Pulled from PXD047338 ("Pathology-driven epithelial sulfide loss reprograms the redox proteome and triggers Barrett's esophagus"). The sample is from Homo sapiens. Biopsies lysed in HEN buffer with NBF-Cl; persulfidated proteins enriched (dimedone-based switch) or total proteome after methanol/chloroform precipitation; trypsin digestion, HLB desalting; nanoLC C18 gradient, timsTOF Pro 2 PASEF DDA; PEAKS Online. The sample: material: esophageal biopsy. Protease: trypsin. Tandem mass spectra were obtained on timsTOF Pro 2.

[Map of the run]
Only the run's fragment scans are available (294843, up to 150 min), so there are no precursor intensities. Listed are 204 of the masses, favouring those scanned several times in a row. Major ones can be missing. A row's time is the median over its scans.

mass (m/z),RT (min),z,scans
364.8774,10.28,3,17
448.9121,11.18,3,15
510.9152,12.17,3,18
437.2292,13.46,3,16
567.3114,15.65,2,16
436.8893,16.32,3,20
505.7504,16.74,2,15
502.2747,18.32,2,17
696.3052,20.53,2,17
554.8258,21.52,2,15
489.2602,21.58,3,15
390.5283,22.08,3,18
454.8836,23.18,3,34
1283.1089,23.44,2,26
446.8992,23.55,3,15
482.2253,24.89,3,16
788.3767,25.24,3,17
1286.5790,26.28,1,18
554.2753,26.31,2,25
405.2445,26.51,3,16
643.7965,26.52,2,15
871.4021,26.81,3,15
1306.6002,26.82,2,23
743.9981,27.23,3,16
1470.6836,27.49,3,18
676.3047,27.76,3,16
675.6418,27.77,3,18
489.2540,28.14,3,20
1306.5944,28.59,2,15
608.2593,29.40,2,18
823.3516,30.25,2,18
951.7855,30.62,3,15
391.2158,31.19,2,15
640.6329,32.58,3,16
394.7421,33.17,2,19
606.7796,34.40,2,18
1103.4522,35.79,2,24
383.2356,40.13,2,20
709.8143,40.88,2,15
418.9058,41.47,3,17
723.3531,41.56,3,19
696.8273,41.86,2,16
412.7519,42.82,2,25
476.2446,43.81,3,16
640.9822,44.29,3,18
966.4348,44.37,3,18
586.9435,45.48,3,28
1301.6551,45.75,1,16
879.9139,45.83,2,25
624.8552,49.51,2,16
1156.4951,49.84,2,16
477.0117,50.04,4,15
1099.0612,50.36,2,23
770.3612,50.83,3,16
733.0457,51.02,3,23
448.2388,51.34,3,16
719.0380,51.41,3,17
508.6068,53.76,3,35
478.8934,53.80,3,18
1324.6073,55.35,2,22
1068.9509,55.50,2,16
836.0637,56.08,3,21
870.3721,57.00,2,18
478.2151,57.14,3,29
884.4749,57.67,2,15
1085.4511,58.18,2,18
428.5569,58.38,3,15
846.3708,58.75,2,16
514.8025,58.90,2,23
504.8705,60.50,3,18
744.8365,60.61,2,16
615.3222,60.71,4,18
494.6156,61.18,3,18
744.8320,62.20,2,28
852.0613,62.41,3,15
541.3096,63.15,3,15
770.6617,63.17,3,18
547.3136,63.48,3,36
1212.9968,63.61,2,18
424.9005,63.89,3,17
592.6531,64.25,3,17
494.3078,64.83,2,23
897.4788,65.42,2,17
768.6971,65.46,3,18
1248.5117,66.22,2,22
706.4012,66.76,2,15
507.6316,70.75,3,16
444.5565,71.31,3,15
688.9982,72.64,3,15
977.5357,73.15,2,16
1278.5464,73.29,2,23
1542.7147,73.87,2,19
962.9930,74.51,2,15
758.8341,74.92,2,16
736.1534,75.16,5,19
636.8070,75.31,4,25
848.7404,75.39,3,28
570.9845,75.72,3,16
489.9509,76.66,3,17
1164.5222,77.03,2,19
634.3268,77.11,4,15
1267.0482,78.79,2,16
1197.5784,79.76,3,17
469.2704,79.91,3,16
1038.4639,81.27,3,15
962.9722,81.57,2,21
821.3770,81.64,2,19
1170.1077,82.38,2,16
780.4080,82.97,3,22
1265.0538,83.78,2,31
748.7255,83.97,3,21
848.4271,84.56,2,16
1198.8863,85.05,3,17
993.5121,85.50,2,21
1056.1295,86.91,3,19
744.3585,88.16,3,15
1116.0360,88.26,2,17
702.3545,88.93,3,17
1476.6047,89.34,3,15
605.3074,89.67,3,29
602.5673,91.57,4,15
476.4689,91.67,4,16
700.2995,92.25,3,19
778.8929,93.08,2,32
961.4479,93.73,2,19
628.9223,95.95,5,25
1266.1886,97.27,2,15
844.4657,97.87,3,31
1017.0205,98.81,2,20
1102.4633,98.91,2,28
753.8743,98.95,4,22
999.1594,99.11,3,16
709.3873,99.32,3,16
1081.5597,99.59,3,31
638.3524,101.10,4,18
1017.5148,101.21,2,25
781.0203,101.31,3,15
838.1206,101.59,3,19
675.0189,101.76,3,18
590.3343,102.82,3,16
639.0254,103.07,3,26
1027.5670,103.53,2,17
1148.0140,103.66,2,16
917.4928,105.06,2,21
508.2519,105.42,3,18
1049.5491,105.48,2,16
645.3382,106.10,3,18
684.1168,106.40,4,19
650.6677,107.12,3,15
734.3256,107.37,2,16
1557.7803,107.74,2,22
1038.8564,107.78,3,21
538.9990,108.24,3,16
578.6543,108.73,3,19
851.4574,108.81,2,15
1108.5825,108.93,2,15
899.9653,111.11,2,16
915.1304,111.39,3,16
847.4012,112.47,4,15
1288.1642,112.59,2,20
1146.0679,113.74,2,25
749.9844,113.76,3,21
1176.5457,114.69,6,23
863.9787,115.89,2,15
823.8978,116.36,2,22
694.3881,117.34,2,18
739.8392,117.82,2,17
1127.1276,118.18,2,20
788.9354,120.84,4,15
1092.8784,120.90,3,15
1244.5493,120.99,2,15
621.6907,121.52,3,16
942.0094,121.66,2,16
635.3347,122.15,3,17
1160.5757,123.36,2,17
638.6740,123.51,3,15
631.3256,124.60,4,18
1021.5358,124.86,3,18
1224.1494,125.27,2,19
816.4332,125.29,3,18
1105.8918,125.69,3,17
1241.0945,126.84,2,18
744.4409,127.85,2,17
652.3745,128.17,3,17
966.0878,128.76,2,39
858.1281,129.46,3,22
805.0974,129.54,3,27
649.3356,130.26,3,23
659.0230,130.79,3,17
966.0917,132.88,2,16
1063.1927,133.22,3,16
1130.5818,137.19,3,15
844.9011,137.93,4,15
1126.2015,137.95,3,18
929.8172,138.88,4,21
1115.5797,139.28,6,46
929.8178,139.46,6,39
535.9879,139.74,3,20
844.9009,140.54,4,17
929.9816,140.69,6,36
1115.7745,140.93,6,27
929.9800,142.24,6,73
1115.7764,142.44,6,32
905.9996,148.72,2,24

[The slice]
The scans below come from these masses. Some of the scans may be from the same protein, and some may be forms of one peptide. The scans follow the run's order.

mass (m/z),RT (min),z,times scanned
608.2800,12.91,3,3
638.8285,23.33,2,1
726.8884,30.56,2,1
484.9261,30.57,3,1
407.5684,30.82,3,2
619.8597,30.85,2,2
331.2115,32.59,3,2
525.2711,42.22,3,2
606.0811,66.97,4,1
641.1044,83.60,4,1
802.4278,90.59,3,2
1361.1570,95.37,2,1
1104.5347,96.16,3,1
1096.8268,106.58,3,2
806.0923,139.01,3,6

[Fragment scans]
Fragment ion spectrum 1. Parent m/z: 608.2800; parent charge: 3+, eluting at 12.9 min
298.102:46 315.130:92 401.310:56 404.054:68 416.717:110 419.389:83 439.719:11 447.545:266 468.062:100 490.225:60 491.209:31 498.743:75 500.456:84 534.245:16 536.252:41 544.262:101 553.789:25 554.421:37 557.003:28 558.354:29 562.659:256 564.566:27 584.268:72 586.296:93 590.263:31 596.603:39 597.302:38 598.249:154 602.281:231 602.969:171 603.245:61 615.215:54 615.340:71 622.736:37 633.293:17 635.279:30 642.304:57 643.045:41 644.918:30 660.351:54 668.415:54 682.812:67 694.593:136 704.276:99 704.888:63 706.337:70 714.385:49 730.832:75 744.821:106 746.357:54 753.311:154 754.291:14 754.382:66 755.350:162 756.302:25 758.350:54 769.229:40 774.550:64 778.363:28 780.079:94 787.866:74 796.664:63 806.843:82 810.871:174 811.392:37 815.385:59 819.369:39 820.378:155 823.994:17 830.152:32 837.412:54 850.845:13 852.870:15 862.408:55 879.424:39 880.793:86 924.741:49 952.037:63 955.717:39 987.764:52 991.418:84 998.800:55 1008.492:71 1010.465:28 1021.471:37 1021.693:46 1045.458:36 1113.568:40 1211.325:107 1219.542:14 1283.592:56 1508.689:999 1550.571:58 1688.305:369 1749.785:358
First choice: GQEPQM[Oxidation]KETIM[Oxidation]NQEK, probability 0.99
Source protein: Transcription factor BTF3 (BTF3, P20290)
Labelled peaks:
778.363 y6
879.424 y7
1283.592 y10
642.304 y10^2
706.337 y11^2
1508.689 y12
819.369 y13^2
315.130 b3
815.385 b7
1045.458 b9
862.408 y7-17
633.293 y10-18^2
746.357 y12-17^2
810.871 y13-17^2
298.102 b3-17
602.281 prec-18^3

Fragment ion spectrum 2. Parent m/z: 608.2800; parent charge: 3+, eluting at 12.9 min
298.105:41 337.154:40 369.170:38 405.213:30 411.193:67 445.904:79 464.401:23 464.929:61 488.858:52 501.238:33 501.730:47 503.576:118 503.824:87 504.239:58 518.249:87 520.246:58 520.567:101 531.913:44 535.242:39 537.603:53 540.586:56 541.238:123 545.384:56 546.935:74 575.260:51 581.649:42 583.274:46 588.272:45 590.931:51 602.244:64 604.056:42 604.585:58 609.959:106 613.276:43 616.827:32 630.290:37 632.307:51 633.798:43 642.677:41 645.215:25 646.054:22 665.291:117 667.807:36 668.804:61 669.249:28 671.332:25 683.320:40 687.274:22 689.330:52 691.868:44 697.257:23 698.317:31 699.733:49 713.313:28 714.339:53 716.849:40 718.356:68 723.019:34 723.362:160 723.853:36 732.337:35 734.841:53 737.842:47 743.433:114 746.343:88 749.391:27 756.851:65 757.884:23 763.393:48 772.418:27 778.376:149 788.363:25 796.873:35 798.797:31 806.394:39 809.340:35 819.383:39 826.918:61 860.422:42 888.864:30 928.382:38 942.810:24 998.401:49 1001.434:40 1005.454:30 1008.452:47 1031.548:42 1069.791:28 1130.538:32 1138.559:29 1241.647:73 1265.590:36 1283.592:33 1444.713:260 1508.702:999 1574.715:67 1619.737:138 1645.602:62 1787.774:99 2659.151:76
Same precursor as scan 1 and at about the same time. Recurring here: scan 1's y6, y10, y12 and y13^2.
First choice: GQEPQM[Oxidation]KETIM[Oxidation]NQEK, probability 0.99
Source protein: Transcription factor BTF3 (BTF3, P20290)
Labelled peaks:
518.249 y4
665.291 y5
778.376 y6
1008.452 y8
1283.592 y10
1508.702 y12
503.576 y12^3
819.383 y13^2
687.274 b6
1265.590 y10-18
633.798 y10-17^2
1444.713 y12-64
746.343 y12-17^2
1619.737 y13-18
298.105 b3-17
630.290 int PQM[Oxidation]KE

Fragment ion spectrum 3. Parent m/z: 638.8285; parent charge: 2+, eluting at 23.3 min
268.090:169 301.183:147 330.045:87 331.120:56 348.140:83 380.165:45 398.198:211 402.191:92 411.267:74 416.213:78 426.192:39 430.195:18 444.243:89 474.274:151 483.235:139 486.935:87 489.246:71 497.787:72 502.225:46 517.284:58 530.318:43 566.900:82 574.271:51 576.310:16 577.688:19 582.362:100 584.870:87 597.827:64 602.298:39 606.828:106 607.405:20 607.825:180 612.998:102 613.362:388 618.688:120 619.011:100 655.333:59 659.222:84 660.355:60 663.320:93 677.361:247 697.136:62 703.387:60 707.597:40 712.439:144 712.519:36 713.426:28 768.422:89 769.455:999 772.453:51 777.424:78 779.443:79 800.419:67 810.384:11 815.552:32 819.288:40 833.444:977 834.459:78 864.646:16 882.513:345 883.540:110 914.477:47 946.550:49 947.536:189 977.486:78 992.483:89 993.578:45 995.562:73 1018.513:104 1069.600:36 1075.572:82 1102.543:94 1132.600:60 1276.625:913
First choice: GSGELGVTM[Oxidation]KGPK, probability 0.99
Source protein: Filamin-B (FLNB, O75369)
Labelled peaks:
301.183 y3
576.310 y5
677.361 y6
833.444 y8
1075.572 y10
1132.600 y11
331.120 b4
411.267 y4-18
613.362 y6-64
426.192 b5-18
606.828 prec-64^2

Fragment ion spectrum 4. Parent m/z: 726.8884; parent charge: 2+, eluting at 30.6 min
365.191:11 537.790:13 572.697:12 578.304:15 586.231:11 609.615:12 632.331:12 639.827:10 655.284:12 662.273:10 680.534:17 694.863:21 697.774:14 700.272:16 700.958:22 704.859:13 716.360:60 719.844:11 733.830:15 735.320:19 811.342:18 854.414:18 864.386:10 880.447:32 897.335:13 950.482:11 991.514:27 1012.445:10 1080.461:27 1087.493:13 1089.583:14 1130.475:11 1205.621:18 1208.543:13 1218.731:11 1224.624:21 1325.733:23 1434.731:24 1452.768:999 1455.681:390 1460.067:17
First choice: IRETTDFKVDTK, probability 0.90
Source protein: Filamin-B (FLNB, O75369)
Labelled peaks:
716.360 b6
991.514 b8
1205.621 b10
1452.768 prec

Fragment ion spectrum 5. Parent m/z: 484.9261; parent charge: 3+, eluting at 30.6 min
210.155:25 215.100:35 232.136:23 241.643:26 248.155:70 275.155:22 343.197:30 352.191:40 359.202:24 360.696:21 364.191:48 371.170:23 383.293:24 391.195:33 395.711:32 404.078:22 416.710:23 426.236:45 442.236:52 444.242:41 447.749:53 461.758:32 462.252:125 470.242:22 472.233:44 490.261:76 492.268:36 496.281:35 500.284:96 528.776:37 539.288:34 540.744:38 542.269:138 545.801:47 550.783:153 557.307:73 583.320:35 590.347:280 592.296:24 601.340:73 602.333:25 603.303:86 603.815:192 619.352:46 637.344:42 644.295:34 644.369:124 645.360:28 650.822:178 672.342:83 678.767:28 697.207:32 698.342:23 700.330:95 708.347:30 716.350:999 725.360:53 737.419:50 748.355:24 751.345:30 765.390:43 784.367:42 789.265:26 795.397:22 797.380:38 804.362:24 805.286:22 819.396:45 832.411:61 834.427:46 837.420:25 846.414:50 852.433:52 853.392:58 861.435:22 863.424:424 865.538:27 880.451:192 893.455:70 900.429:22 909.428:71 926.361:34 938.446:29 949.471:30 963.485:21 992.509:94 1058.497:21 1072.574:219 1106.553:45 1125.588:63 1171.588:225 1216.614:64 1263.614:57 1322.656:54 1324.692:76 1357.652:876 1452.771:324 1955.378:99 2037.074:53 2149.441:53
First choice: IRETTDFKVDTK, probability 0.99
Source protein: Filamin-B (FLNB, O75369)
Labelled peaks:
462.252 y4
590.347 y5
737.419 y6
852.433 y7
592.296 y10^2
500.284 b4
601.340 b5
716.350 b6
863.424 b7
545.801 b9^2
603.303 b10^2
444.242 y4-18
360.696 y6-17^2
834.427 y7-18
1322.656 y11-17
241.643 b4-18^2
583.320 b5-18
698.342 b6-18
846.414 b7-17
1072.574 b9-18
1452.771 prec
343.197 int KVD
391.195 int DFK

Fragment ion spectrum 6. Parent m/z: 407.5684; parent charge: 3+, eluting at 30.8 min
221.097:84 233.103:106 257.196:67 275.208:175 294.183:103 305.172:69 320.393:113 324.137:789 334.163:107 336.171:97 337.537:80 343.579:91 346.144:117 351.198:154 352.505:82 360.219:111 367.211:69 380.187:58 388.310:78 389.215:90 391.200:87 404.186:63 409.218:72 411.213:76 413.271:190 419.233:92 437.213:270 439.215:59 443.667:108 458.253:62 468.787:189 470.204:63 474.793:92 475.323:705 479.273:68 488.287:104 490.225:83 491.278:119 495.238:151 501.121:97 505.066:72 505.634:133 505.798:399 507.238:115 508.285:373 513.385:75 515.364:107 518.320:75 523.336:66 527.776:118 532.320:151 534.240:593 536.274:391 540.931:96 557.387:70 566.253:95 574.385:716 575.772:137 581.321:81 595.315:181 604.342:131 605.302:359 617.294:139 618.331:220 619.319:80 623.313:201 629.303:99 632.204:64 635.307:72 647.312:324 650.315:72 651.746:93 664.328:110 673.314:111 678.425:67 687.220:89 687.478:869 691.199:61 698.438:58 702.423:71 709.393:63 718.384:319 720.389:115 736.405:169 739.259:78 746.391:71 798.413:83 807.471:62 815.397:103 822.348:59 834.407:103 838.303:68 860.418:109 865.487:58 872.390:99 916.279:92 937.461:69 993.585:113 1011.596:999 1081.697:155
First choice: [Glu->pyro-Glu]-EVGEHLVSIKK, probability 0.50 / none of these, probability 0.50
Source protein: Filamin-B (FLNB, O75369), if the peptide is right
Labelled peaks:
275.208 y2
475.323 y4
574.385 y5
687.478 y6
505.798 y9^2
337.537 y9^3
534.240 b5
647.312 b6
746.391 b7
257.196 y2-18
468.787 y8-17^2
993.585 y9-17
629.303 b6-18
815.397 b8-18
619.319 a6
718.384 a7
437.213 int GEHL

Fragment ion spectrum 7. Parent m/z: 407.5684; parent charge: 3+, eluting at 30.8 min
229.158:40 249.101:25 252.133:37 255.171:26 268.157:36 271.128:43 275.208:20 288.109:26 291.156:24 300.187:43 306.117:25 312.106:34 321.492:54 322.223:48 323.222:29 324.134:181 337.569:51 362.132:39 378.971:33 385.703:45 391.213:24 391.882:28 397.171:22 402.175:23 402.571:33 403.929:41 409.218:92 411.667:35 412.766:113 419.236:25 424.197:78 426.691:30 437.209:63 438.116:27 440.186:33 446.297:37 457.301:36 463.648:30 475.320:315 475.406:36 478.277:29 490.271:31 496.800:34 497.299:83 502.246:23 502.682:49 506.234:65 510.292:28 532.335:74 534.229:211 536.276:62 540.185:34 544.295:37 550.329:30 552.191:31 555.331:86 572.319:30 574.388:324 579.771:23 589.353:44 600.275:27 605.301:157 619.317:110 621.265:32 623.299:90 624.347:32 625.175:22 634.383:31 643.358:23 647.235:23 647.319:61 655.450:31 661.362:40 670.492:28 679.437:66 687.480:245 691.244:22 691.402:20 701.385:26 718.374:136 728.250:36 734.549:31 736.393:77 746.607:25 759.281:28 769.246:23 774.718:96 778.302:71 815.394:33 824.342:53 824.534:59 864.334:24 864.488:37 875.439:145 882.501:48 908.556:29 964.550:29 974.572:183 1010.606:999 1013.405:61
First choice: [Glu->pyro-Glu]-EVGEHLVSIKK, probability 0.85 / none of these, probability 0.15
Source protein: Filamin-B (FLNB, O75369)
Labelled peaks:
275.208 y2
475.320 y4
574.388 y5
687.480 y6
824.534 y7
412.766 y7^2
1010.606 y9
555.331 y10^2
397.171 b4
534.229 b5
647.319 b6
229.158 y4-18^2
496.800 y9-18^2
497.299 y9-17^2
815.394 b8-18
506.234 a5
619.317 a6

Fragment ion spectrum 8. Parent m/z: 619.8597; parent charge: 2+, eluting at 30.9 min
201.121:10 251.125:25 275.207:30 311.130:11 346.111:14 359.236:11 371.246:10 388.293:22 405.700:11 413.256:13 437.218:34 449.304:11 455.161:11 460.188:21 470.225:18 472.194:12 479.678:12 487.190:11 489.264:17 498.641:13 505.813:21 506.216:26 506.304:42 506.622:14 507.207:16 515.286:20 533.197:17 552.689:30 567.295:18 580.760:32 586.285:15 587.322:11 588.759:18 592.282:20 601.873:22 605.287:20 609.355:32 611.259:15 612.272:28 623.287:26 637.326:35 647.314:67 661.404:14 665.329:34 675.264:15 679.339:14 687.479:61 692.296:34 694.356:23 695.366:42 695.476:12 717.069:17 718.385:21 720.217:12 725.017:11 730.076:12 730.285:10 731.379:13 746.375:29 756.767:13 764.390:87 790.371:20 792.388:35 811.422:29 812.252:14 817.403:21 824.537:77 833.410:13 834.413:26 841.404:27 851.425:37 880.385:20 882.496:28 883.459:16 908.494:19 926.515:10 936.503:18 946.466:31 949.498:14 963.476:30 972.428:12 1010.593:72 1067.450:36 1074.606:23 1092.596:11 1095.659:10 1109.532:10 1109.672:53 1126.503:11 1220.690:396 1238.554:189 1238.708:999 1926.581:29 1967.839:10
Compared with scan 7, the neutral mass is about 18.02 Da heavier. Recurring here: that scan's y2, y6, y7 and y9. Moved by the same mass: that scan's b6 to 665.329.
First choice: EVGEHLVSIKK, probability 0.99
Source protein: Filamin-B (FLNB, O75369)
Labelled peaks:
275.207 y2
388.293 y3
687.479 y6
824.537 y7
1010.593 y9
505.813 y9^2
1109.672 y10
665.329 b6
764.390 b7
851.425 b8
1092.596 b10
647.314 b6-18
746.375 b7-18
833.410 b8-18
1074.606 b10-18
201.121 a2
1238.708 prec

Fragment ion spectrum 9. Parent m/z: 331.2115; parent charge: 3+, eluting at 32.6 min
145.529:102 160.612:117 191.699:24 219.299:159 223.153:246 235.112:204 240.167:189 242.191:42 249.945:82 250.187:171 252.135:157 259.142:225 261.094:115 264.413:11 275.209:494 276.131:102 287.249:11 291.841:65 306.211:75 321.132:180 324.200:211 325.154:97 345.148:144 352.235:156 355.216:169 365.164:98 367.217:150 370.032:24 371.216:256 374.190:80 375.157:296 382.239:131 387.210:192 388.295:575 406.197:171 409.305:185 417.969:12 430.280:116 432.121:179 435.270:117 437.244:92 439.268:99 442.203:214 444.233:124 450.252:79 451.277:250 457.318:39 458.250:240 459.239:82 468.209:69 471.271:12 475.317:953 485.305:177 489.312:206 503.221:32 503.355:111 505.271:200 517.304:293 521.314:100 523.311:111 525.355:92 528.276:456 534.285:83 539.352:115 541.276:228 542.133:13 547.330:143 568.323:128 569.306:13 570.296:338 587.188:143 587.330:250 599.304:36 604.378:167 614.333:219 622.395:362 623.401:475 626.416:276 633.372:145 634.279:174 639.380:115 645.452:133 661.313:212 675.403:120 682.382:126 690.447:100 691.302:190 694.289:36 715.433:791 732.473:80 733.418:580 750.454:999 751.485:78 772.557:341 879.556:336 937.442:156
First choice: KLQFSLKK, probability 0.90
Source protein: Transcription factor BTF3 (BTF3, P20290)
Labelled peaks:
275.209 y2
388.295 y3
475.317 y4
622.395 y5
750.454 y6
242.191 b2
517.304 b4
457.318 y4-18
604.378 y5-18
733.418 y6-17
367.217 y6-17^2
352.235 b3-18
587.330 b5-17

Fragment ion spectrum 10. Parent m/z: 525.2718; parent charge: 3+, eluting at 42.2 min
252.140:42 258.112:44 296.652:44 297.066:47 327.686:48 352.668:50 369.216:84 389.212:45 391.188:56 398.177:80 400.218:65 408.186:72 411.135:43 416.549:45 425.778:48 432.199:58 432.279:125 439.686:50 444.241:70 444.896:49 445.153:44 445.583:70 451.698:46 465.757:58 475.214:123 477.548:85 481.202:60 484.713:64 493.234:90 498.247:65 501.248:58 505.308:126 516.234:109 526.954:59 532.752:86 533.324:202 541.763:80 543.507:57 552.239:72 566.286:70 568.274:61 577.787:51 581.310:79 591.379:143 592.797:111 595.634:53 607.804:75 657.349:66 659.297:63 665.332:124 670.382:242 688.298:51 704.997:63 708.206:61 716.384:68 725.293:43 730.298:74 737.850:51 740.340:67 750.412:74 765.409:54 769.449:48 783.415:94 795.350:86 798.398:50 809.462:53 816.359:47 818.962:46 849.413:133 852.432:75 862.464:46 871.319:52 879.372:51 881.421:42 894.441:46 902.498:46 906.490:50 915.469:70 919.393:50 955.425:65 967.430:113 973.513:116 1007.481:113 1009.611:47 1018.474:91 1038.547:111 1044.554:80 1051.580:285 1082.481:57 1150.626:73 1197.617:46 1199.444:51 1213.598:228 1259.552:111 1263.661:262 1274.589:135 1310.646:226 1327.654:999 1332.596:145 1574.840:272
First choice: FVPQEM[Oxidation]GVHTVSVK, probability 0.90
Source protein: Filamin-B (FLNB, O75369)
Labelled peaks:
432.279 y4
533.324 y5
670.382 y6
769.449 y7
973.513 y9
1327.654 y12
1038.547 y10-64
1263.661 y12-64

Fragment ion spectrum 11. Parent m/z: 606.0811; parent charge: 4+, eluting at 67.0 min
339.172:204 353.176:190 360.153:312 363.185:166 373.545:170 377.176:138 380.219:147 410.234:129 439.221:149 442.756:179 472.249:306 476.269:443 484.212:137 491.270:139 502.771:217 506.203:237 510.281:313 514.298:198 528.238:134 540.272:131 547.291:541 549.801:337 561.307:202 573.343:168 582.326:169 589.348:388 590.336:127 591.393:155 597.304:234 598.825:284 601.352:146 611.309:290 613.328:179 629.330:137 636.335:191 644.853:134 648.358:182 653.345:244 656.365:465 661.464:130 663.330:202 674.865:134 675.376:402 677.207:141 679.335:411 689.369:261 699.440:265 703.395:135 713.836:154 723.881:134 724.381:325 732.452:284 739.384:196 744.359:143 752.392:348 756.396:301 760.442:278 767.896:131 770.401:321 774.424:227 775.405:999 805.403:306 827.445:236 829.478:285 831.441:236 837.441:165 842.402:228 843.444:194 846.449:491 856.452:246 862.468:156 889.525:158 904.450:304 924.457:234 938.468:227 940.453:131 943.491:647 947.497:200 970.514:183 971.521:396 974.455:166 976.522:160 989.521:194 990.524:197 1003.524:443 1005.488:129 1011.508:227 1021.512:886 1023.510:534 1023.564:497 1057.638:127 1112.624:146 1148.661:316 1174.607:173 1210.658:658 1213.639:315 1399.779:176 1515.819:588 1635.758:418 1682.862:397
First choice: VKAHGPGLEGGLVGKPAEFTIDTK, probability 0.90
Source protein: Filamin-B (FLNB, O75369)
Labelled peaks:
363.185 y3
476.269 y4
724.381 y6
924.457 y8
1021.512 y9
653.345 y12^2
831.441 y16^2
590.336 b6
760.442 b8
1003.524 b11
549.801 b12-18^2

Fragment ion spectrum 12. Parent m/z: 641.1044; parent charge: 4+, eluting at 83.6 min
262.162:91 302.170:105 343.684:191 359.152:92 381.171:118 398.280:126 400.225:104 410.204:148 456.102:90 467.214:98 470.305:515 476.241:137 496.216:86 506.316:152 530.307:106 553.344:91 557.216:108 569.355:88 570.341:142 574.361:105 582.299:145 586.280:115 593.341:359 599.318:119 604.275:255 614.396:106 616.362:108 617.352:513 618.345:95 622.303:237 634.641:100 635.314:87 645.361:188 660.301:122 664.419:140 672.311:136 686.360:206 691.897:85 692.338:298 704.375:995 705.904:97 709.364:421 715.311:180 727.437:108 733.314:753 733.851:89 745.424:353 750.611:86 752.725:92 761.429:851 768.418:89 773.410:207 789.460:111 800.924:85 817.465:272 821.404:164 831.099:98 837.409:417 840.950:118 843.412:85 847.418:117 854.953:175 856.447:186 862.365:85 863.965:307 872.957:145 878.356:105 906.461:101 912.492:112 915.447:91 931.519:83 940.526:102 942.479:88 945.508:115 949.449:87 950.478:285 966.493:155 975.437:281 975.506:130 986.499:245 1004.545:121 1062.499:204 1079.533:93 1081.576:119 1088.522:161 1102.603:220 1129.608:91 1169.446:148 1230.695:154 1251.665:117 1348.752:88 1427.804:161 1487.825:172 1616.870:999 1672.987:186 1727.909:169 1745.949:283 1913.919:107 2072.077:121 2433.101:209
First choice: RLTVM[Oxidation]SLQESGLKVNQPASFAIR, probability 0.99
Source protein: Filamin-B (FLNB, O75369)
Labelled peaks:
506.316 y4
593.341 y5
761.429 y7
1102.603 y10
1230.695 y11
1487.825 y14
1616.870 y15
872.957 y16^2
470.305 b4
617.352 b5
704.375 b6
817.465 b7
945.508 b8
986.499 y9-17
691.897 y13-18^2
1727.909 y16-17
863.965 y16-18^2
553.344 b5-64
686.360 b6-18
343.684 b6-18^2
400.225 b7-18^2
789.460 a7

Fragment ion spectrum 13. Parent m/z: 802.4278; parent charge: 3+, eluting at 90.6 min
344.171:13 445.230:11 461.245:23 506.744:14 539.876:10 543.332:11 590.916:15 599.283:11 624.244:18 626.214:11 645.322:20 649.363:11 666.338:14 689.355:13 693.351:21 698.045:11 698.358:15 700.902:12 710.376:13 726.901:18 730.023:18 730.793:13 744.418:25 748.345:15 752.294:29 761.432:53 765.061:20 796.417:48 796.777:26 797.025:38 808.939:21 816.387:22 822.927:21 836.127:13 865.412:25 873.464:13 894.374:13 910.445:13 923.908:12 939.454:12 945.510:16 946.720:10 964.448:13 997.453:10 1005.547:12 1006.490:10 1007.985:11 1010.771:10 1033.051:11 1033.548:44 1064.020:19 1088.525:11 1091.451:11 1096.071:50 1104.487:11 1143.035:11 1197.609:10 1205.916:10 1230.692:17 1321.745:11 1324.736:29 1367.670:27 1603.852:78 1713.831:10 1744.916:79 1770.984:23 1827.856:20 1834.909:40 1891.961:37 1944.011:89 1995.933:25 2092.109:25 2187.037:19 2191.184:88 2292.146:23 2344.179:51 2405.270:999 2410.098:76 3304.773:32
First choice: LTVM[Oxidation]SLQESGLKVNQPASFAIR, probability 0.90
Source protein: Filamin-B (FLNB, O75369)
Labelled peaks:
761.432 y7
1230.692 y11
700.902 y13^2
744.418 y14^2
808.939 y15^2
1744.916 y16
2092.109 y19
2191.184 y20
1096.071 y20^2
461.245 b4
822.927 b15^2
796.417 prec-18^3
2405.270 prec

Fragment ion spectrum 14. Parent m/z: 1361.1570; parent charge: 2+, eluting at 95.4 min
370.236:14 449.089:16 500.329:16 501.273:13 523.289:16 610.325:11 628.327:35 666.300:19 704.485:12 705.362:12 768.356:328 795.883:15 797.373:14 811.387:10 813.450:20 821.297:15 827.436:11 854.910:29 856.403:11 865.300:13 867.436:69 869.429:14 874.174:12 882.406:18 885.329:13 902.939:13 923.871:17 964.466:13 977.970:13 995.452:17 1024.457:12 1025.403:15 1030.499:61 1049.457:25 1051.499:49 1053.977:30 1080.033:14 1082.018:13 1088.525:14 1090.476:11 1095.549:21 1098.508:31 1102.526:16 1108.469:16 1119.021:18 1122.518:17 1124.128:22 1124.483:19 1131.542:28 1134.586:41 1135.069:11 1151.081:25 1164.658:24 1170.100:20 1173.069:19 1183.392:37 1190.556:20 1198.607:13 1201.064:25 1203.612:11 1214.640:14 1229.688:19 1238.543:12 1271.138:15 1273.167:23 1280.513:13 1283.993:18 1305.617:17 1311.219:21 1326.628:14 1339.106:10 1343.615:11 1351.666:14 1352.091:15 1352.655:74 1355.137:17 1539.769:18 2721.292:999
First choice: AEVSIQNNKDGTYAVTYVPLTAGM[Oxidation]Y, probability 0.75 / AEVSIQNNKDGTYAVTYVP[Oxidation]LTAGMY, probability 0.05 / none of these, probability 0.20
Source protein: Filamin-B (FLNB, O75369), if the peptide is right
Labelled peaks for the first candidate:
768.356 y7
867.436 y8
1030.499 y9
1131.542 y10
628.327 b6
856.403 b8
795.883 b15^2
1102.526 y20-18^2
610.325 b6-18
1352.655 prec-17^2
2721.292 prec

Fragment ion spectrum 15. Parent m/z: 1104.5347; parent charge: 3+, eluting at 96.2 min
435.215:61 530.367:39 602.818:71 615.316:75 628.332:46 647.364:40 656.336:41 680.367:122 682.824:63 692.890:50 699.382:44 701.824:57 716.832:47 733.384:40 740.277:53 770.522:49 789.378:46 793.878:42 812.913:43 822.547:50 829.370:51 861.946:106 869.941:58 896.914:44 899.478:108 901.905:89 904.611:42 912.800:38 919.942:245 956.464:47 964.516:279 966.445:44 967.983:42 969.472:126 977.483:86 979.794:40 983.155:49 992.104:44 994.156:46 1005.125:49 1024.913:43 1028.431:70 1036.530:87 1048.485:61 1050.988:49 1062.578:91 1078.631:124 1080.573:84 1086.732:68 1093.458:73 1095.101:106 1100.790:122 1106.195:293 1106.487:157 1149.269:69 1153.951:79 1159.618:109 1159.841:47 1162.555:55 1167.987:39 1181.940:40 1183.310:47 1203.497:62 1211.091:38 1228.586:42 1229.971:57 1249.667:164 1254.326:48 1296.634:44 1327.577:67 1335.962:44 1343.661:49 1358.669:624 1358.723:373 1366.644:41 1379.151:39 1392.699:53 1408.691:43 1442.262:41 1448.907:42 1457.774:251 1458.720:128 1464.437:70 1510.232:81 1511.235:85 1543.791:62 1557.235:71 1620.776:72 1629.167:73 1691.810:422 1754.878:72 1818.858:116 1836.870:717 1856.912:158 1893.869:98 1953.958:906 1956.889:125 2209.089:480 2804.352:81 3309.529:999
First choice: AEVSIQNNKDGTYAVTYVPLTAGM[Oxidation]YTLTM[Oxidation]K, probability 0.60 / none of these, probability 0.40
Source protein: Filamin-B (FLNB, O75369), if the peptide is right
Labelled peaks:
1358.669 y12
628.332 b6
1691.810 b16
1953.958 b18
977.483 b18^2
2804.352 b26
701.824 b13-18^2
1836.870 b17-18

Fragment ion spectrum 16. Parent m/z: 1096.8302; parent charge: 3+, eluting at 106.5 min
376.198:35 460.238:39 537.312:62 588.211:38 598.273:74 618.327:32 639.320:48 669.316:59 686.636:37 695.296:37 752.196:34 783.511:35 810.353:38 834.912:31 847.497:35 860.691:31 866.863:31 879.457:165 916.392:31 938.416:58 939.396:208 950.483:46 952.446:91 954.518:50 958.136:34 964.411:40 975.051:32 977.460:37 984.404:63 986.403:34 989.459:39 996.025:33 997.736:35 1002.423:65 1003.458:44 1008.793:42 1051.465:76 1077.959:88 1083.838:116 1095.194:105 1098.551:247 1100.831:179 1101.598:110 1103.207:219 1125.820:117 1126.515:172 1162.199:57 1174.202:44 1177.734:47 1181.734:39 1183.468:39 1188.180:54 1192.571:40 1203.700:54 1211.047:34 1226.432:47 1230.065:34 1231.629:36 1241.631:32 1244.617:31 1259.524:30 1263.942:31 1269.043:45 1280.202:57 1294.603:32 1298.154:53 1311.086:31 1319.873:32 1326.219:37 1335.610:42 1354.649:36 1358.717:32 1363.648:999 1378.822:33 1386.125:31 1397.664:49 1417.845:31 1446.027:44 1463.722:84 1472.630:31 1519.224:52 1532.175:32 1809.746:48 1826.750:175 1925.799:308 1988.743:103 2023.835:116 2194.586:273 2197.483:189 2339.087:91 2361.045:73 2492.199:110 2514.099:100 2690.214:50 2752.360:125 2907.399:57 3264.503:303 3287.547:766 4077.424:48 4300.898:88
First choice: [Gln->pyro-Glu]-QSVDGKAPLATGEDDDDEVPDLVENFDEASK, probability 0.90
Source protein: Transcription factor BTF3 (BTF3, P20290)
Labelled peaks:
810.353 y7
939.396 y8
1363.648 y12
598.273 b6
669.316 b7
879.457 b9
950.483 b10
1826.750 b18
1925.799 b19
1335.610 b14-17
1809.746 b18-17

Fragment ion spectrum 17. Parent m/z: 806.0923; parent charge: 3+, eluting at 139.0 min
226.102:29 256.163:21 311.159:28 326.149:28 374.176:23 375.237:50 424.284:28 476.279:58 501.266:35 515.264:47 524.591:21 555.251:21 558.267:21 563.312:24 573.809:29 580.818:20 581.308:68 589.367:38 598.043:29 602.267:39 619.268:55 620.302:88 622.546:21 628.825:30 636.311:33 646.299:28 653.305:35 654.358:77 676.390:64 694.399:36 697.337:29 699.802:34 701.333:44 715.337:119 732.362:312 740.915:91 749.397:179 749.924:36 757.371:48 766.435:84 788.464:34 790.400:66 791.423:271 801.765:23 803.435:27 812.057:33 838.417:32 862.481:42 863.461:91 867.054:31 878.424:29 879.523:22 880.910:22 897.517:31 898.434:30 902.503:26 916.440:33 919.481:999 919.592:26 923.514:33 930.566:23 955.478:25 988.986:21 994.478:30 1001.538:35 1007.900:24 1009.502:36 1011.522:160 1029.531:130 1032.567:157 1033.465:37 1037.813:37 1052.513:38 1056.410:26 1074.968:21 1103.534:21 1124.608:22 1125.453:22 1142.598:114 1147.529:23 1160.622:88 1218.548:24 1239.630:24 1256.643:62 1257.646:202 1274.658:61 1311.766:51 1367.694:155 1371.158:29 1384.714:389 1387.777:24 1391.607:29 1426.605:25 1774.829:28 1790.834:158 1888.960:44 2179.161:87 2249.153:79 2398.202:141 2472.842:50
First choice: QLTEM[Oxidation]LPSILNQLGADSLTSLR, probability 0.99
Source protein: Transcription factor BTF3 (BTF3, P20290)
Labelled peaks:
375.237 y3
476.279 y4
589.367 y5
676.390 y6
791.423 y7
919.481 y9
1032.567 y10
1160.622 y11
580.818 y11^2
1274.658 y12
1387.777 y13
619.268 b5
732.362 b6
916.440 b8
1029.531 b9
1142.598 b10
1256.643 b11
1384.714 b12
1257.646 y12-17
628.825 y12-18^2
715.337 b6-17
898.434 b8-18
1011.522 b9-18
1124.608 b10-18
1239.630 b11-17
1367.694 b12-17

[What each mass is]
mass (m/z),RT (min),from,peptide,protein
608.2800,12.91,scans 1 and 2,GQEPQM[Oxidation]KETIM[Oxidation]NQEK,BTF3
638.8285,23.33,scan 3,GSGELGVTM[Oxidation]KGPK,FLNB
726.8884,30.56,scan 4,IRETTDFKVDTK,FLNB
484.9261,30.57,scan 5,IRETTDFKVDTK,FLNB
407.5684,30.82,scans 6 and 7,[Glu->pyro-Glu]-EVGEHLVSIKK,FLNB
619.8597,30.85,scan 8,EVGEHLVSIKK,FLNB
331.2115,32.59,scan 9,KLQFSLKK,BTF3
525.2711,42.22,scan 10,FVPQEM[Oxidation]GVHTVSVK,FLNB
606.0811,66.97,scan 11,VKAHGPGLEGGLVGKPAEFTIDTK,FLNB
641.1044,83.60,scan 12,RLTVM[Oxidation]SLQESGLKVNQPASFAIR,FLNB
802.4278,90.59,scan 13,LTVM[Oxidation]SLQESGLKVNQPASFAIR,FLNB
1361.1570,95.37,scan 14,AEVSIQNNKDGTYAVTYVPLTAGM[Oxidation]Y (uncertain),"FLNB, if the peptide is right"
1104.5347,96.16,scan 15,AEVSIQNNKDGTYAVTYVPLTAGM[Oxidation]YTLTM[Oxidation]K (uncertain),"FLNB, if the peptide is right"
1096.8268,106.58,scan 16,[Gln->pyro-Glu]-QSVDGKAPLATGEDDDDEVPDLVENFDEASK,BTF3
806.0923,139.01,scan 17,QLTEM[Oxidation]LPSILNQLGADSLTSLR,BTF3

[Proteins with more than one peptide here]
- Scans 1, 2, 9, 16 and 17: 4 peptides of Transcription factor BTF3 (BTF3, P20290). These scans cover residues 40-54, 87-94, 142-163 and 172-202 of its 206 residues.
- Scans 3, 4, 5, 7, 8, 10, 11, 12 and 13: 7 peptides of Filamin-B (FLNB, O75369). These scans cover residues 469-480, 483-495, 1043-1066, 1970-1980, 2157-2170 and 2289-2311 of its 2602 residues. Scans 6, 14 and 15 may belong here too.